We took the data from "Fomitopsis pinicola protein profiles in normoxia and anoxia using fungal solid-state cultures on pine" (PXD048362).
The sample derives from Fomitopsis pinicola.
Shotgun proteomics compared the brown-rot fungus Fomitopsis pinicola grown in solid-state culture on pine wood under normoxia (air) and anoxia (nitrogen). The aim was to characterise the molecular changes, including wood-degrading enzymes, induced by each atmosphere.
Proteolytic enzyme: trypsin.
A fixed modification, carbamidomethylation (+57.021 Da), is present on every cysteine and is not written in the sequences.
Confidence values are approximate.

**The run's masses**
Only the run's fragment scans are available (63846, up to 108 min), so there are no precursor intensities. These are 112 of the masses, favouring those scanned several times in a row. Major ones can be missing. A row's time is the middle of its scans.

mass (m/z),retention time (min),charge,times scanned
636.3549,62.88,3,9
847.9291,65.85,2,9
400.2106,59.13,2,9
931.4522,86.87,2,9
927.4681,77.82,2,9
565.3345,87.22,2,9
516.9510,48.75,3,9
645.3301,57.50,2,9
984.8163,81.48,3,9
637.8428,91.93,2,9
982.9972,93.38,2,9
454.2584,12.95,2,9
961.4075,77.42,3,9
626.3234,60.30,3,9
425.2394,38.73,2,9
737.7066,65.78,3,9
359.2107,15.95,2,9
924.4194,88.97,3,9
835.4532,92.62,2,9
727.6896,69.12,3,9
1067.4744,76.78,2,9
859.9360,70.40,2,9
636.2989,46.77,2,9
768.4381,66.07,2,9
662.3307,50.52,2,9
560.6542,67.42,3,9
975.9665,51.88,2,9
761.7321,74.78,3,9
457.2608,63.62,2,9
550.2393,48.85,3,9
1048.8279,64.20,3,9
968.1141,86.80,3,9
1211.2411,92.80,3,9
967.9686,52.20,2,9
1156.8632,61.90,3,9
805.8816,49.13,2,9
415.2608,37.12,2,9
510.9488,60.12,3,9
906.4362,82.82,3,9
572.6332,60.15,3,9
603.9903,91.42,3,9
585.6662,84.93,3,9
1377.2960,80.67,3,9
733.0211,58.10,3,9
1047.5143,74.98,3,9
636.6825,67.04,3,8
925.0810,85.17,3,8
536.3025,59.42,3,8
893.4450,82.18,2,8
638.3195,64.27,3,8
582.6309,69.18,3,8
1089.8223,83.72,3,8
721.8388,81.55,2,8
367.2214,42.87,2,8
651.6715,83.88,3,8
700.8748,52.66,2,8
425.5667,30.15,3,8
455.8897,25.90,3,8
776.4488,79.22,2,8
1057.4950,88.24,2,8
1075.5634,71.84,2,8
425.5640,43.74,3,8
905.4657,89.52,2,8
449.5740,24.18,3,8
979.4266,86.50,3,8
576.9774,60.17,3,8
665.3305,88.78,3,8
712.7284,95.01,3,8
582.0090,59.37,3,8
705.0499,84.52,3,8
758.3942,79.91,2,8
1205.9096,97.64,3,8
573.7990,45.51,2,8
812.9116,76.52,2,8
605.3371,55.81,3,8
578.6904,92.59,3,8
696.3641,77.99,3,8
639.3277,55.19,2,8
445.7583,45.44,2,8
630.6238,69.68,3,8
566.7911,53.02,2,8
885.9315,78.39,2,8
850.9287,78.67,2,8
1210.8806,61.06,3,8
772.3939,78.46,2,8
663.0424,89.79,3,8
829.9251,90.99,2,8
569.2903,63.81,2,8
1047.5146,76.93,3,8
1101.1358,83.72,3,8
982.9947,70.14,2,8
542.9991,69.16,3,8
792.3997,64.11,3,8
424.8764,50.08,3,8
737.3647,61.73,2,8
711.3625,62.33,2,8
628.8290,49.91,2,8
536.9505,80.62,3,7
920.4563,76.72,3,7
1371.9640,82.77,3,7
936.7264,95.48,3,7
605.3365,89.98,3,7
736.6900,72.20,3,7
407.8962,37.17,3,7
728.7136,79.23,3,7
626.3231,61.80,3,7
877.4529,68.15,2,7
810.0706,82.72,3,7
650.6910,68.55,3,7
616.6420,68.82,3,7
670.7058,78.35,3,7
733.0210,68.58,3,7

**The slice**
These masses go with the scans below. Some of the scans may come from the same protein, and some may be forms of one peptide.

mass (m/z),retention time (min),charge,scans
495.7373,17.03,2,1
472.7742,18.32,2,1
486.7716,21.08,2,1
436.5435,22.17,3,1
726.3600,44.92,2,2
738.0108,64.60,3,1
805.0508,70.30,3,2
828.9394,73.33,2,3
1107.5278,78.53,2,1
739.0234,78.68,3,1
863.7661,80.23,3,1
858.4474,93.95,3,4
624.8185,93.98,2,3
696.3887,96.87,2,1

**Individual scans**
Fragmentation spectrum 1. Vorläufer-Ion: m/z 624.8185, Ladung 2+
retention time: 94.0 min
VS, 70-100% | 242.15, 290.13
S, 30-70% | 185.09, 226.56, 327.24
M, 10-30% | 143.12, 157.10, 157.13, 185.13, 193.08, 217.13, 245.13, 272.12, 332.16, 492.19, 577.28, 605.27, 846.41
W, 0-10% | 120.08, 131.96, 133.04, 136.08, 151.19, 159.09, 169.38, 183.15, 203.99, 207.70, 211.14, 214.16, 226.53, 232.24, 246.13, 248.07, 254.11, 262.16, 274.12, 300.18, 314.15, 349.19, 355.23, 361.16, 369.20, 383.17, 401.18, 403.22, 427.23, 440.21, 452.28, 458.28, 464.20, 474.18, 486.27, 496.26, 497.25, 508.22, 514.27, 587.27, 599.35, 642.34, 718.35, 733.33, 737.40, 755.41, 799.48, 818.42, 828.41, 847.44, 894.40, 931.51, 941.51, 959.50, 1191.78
Top hit: LAGLPFSCLPSS
How sure: 0.99
Could also be: none close
Source protein: Survival protein SurE-like phosphatase/nucleotidase domain-containing protein (FOMPIDRAFT_1016764, S8FP20, Fomitopsis schrenkii)
Annotated peaks: y2+ 193.08, y3+ 290.13, y4+ 403.22, y8+ 894.40, b2+ 185.13, b3+ 242.15, b4+ 355.23, b5+ 452.28, b6+ 599.35, b8+ 846.41, b9+ 959.50, y3-H2O+ 272.12, b8-H2O+ 828.41, a2+ 157.13, a3+ 214.16, a4+ 327.24, a8+ 818.42, a9+ 931.51, int(PFS-H2O) 314.15, int(PFS) 332.16, int(SCL) 361.16, int(PFSC) 492.19, int(FSCL) 508.22, int(PFSCL) 605.27, imm(F) 120.08, imm(C(cam)) 133.04

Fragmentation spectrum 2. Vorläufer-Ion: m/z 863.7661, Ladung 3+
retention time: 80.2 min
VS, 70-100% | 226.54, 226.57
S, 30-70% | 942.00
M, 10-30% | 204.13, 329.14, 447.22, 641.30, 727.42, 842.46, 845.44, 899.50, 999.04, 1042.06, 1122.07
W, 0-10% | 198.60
Top hit: ASSTCSLSLDDLRVPAENIIGGEGK
How sure: 0.60
Could also be: none close
Source protein: Short/branched chain specific acyl-CoA dehydrogenase, mitochondrial (FOMPIDRAFT_1131568, S8F286, Fomitopsis schrenkii), if the peptide is right
Annotated peaks: y2+ 204.13, y5+ 447.22, y18++ 942.00, y20++ 1042.06, y21++ 1122.07, b4-H2O+ 329.14

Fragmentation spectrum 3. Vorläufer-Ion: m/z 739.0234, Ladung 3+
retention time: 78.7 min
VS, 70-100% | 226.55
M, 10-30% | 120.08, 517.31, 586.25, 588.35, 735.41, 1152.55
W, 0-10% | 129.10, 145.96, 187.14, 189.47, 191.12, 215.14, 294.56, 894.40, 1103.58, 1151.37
Top hit: LGSFCLSEPASGSDAFALQTR isolated at M+1
How sure: 0.90
Could also be: none close
Source protein: Short/branched chain specific acyl-CoA dehydrogenase, mitochondrial (FOMPIDRAFT_1131568, S8F286, Fomitopsis schrenkii)
Annotated peaks: y4+ 517.31, y5+ 588.35, y6+ 735.41, y11+ 1152.55, b8+ 894.40, imm(F) 120.08

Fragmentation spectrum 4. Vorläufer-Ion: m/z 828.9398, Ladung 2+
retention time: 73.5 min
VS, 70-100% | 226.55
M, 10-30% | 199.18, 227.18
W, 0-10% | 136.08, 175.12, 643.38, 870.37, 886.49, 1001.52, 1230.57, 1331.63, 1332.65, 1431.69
Top hit: ILVTNDDGWAVANIR
How sure: 0.99
Could also be: none close
Source protein: Survival protein SurE-like phosphatase/nucleotidase domain-containing protein (FOMPIDRAFT_1016764, S8FP20, Fomitopsis schrenkii)
Annotated peaks: y1+ 175.12, y6+ 643.38, y8+ 886.49, y9+ 1001.52, y11+ 1230.57, y12+ 1331.63, b2+ 227.18, a2+ 199.18

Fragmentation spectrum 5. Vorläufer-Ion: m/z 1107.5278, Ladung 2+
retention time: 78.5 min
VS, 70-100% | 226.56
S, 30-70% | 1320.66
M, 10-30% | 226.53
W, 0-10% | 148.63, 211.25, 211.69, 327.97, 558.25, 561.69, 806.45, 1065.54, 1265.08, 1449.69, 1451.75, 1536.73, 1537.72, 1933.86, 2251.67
Top hit: LGSFCLSEPASGSDAFALQTR
How sure: 0.90
Could also be: none close
Source protein: Short/branched chain specific acyl-CoA dehydrogenase, mitochondrial (FOMPIDRAFT_1131568, S8F286, Fomitopsis schrenkii)
Annotated peaks: y7+ 806.45, y13+ 1320.66, y14+ 1449.69, y15+ 1536.73, y15+ M+1 1537.72

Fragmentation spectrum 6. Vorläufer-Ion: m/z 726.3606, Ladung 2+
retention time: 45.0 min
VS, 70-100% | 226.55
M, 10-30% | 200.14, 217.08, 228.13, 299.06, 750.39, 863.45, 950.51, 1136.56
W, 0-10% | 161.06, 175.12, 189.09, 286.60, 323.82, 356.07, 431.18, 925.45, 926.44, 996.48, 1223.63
Top hit: TDVDASLQGGVYAR
How sure: 0.90
Could also be: none close
Source protein: Survival protein SurE-like phosphatase/nucleotidase domain-containing protein (FOMPIDRAFT_1016764, S8FP20, Fomitopsis schrenkii)
Annotated peaks: y1+ 175.12, y7+ 750.39, y9+ 950.51, y11+ 1136.56, b2+ 217.08, b4+ 431.18, a2+ 189.09

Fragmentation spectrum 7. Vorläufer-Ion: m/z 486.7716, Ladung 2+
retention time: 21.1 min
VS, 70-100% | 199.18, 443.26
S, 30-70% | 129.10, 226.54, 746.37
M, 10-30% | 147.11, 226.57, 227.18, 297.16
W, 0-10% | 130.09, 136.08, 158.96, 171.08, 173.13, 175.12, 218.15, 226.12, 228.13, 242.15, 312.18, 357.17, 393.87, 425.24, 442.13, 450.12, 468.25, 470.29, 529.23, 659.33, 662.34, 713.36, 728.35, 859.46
Top hit: LLSTDPGAAK
How sure: 0.99
Could also be: none close
Source protein: AP complex subunit beta (FOMPIDRAFT_150931, S8FCD4, Fomitopsis schrenkii)
Annotated peaks: y1+ 147.11, y2+ 218.15, y5+ 443.26, y7+ 659.33, y8+ 746.37, y9+ 859.46, b2+ 227.18, y1-H2O+ 129.10, y1-NH3+ 130.09, y8-H2O+ 728.35, a2+ 199.18, int(PGA) 226.12, int(PGAA) 297.16

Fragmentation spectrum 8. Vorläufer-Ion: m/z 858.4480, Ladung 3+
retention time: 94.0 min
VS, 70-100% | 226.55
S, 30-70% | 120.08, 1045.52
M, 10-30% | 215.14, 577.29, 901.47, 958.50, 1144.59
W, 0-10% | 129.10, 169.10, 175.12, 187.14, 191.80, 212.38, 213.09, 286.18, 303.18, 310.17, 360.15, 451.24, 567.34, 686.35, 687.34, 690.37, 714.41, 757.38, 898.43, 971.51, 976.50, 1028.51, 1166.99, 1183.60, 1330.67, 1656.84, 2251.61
Top hit: TLAPALFGAEPDFVVSGPNIGTNTGK
How sure: 0.99
Could also be: none close
Source protein: Survival protein SurE-like phosphatase/nucleotidase domain-containing protein (FOMPIDRAFT_1016764, S8FP20, Fomitopsis schrenkii)
Annotated peaks: y6+ 577.29, y7+ 690.37, y9+ 901.47, y9++ 451.24, y10+ 958.50, y11+ 1045.52, y12+ 1144.59, b2+ 215.14, b3+ 286.18, b6+ 567.34, b7+ 714.41, b10+ 971.51, b12+ 1183.60, b13+ 1330.67, y1-H2O+ 129.10, y11-NH3+ 1028.51, a2+ 187.14, int(AP) 169.10, int(PD) 213.09, int(PDF) 360.15, imm(F) 120.08

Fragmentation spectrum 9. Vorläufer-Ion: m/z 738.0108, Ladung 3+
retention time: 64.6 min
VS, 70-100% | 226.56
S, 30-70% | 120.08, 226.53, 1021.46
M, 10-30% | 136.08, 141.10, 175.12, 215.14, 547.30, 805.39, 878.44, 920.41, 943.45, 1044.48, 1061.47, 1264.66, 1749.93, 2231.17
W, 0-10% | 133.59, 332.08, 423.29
Top hit: SDARPTSLDTFTDEEQMLR
How sure: 0.90
Could also be: none close
Source protein: Short/branched chain specific acyl-CoA dehydrogenase, mitochondrial (FOMPIDRAFT_1131568, S8F286, Fomitopsis schrenkii)
Annotated peaks: y1+ 175.12, y4+ 547.30, y6+ 805.39, y7+ 920.41, y8+ 1021.46, b9+ 943.45, b10+ 1044.48, imm(F) 120.08

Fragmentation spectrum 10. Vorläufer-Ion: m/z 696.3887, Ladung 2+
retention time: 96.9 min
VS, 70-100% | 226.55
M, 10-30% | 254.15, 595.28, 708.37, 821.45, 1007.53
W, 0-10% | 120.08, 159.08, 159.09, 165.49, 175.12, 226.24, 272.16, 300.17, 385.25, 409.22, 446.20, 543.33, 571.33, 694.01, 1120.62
Top hit: ASLIWIIGEYAR
How sure: 0.99
Could also be: none close
Source protein: AP complex subunit beta (FOMPIDRAFT_150931, S8FCD4, Fomitopsis schrenkii)
Annotated peaks: y1+ 175.12, y3+ 409.22, y5+ 595.28, y6+ 708.37, y7+ 821.45, y8+ 1007.53, y9+ 1120.62, b2+ 159.08, b3+ 272.16, b4+ 385.25, b5+ 571.33, b3-H2O+ 254.15, a5+ 543.33, int(IW) 300.17, imm(W) 159.09

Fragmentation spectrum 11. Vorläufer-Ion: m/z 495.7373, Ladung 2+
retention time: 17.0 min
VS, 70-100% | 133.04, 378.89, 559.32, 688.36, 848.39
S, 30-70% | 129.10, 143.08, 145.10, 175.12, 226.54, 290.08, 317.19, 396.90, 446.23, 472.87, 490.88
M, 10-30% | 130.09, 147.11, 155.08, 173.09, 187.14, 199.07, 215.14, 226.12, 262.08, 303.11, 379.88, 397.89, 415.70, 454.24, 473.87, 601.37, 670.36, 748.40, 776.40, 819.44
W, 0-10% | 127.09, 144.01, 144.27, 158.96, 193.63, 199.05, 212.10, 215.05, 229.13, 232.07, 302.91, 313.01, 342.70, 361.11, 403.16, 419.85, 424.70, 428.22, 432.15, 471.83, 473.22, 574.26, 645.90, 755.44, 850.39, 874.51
Top hit: AACEIEAAR
How sure: 0.99
Could also be: none close
Source protein: Short/branched chain specific acyl-CoA dehydrogenase, mitochondrial (FOMPIDRAFT_1131568, S8F286, Fomitopsis schrenkii)
Annotated peaks: y1+ 175.12, y3+ 317.19, y4+ 446.23, y5+ 559.32, y6+ 688.36, y7+ 848.39, y7++ 424.70, b2+ 143.08, b3+ 303.11, b4+ 432.15, y2-NH3+ 229.13, y7-H2O++ 415.70, int(ACE) 361.11, int(CEI) 403.16, imm(C(cam)) 133.04

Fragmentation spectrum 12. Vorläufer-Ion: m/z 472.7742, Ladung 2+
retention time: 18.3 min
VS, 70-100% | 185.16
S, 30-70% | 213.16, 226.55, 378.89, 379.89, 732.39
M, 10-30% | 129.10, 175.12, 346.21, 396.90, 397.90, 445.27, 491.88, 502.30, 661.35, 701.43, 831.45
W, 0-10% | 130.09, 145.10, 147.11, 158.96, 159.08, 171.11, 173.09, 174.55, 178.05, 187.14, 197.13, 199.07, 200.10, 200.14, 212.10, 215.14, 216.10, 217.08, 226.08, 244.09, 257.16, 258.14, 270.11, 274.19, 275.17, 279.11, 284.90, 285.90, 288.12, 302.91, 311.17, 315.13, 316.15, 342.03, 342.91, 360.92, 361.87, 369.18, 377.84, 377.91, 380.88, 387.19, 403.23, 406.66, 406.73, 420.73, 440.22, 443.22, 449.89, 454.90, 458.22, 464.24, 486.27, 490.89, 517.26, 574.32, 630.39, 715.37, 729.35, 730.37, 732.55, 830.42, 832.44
Top hit: LVASEVAQK
How sure: 0.99
Could also be: none close
Source protein: Short/branched chain specific acyl-CoA dehydrogenase, mitochondrial (FOMPIDRAFT_1131568, S8F286, Fomitopsis schrenkii)
Annotated peaks: y1+ 147.11, y2+ 275.17, y3+ 346.21, y4+ 445.27, y5+ 574.32, y6+ 661.35, y7+ 732.39, y8+ 831.45, b2+ 213.16, y1-H2O+ 129.10, y1-NH3+ 130.09, y2-H2O+ 257.16, y2-NH3+ 258.14, y7-NH3+ 715.37, a2+ 185.16, int(ASE-H2O) 270.11, int(ASE) 288.12, int(SEV) 316.15, int(VASE) 387.19

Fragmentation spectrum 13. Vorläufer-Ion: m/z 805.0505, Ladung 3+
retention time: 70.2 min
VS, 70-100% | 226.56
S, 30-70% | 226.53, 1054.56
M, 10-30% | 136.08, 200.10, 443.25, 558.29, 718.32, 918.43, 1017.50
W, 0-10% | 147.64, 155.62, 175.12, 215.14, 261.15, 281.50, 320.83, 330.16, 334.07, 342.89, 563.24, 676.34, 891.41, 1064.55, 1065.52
Top hit: AQYAELQSAGYDVVLSCPAENK
How sure: 0.90
Could also be: none close
Source protein: Survival protein SurE-like phosphatase/nucleotidase domain-containing protein (FOMPIDRAFT_1016764, S8FP20, Fomitopsis schrenkii)
Annotated peaks: y2+ 261.15, y5+ 558.29, y6+ 718.32, y8+ 918.43, y9+ 1017.50, b2+ 200.10, b5+ 563.24, b6+ 676.34, b8+ 891.41, imm(Y) 136.08

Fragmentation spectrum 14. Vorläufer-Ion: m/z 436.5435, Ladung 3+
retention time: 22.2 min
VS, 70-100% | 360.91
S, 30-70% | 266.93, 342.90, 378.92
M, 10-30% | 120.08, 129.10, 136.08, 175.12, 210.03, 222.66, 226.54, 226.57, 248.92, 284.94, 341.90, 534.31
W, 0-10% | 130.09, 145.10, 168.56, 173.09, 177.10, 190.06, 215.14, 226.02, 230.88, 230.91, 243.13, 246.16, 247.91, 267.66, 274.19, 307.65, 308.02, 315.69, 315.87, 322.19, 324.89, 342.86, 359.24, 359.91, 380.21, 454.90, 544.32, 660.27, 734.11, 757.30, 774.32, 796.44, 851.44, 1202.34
Top hit: CLRDDNPYVR
How sure: 0.90
Could also be: none close
Source protein: AP complex subunit beta (FOMPIDRAFT_150931, S8FCD4, Fomitopsis schrenkii)
Annotated peaks: y1+ 175.12, y2+ 274.19, y4+ 534.31, y4++ 267.66, b5+ 660.27, b6+ 774.32, b6-NH3+ 757.30, imm(Y) 136.08

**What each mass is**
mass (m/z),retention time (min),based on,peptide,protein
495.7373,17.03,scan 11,AACEIEAAR,"Short/branched chain specific acyl-CoA dehydrogenase, mitochondrial (S8F286)"
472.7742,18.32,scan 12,LVASEVAQK,"Short/branched chain specific acyl-CoA dehydrogenase, mitochondrial (S8F286)"
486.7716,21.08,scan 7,LLSTDPGAAK,AP complex subunit beta (S8FCD4)
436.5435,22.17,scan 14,CLRDDNPYVR,AP complex subunit beta (S8FCD4)
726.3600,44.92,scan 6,TDVDASLQGGVYAR,Survival protein SurE-like phosphatase/nucleotidase domain-containing protein (S8FP20)
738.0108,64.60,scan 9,SDARPTSLDTFTDEEQMLR,"Short/branched chain specific acyl-CoA dehydrogenase, mitochondrial (S8F286)"
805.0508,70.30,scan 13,AQYAELQSAGYDVVLSCPAENK,Survival protein SurE-like phosphatase/nucleotidase domain-containing protein (S8FP20)
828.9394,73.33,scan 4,ILVTNDDGWAVANIR,Survival protein SurE-like phosphatase/nucleotidase domain-containing protein (S8FP20)
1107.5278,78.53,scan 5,LGSFCLSEPASGSDAFALQTR,"Short/branched chain specific acyl-CoA dehydrogenase, mitochondrial (S8F286)"
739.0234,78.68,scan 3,LGSFCLSEPASGSDAFALQTR isolated at M+1,"Short/branched chain specific acyl-CoA dehydrogenase, mitochondrial (S8F286)"
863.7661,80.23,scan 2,ASSTCSLSLDDLRVPAENIIGGEGK (uncertain),"Short/branched chain specific acyl-CoA dehydrogenase, mitochondrial (S8F286), if the peptide is right"
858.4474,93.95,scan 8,TLAPALFGAEPDFVVSGPNIGTNTGK,Survival protein SurE-like phosphatase/nucleotidase domain-containing protein (S8FP20)
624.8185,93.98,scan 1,LAGLPFSCLPSS,Survival protein SurE-like phosphatase/nucleotidase domain-containing protein (S8FP20)
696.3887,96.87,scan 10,ASLIWIIGEYAR,AP complex subunit beta (S8FCD4)

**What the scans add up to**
- Scans 1, 4, 6, 8 and 13: 5 peptides of Survival protein SurE-like phosphatase/nucleotidase domain-containing protein (FOMPIDRAFT_1016764, S8FP20, Fomitopsis schrenkii). These scans cover residues 24-60, 115-140 and 282-307 of its 307 residues.
- Scans 3, 5, 9, 11 and 12: 4 peptides of Short/branched chain specific acyl-CoA dehydrogenase, mitochondrial (FOMPIDRAFT_1131568, S8F286, Fomitopsis schrenkii). These scans cover residues 32-50, 156-176, 323-331 and 356-364 of its 417 residues. Scan 2 may belong here too.
- Scans 7, 10 and 14: 3 peptides of AP complex subunit beta (FOMPIDRAFT_150931, S8FCD4, Fomitopsis schrenkii). These scans cover residues 127-136, 447-458 and 530-539 of its 728 residues.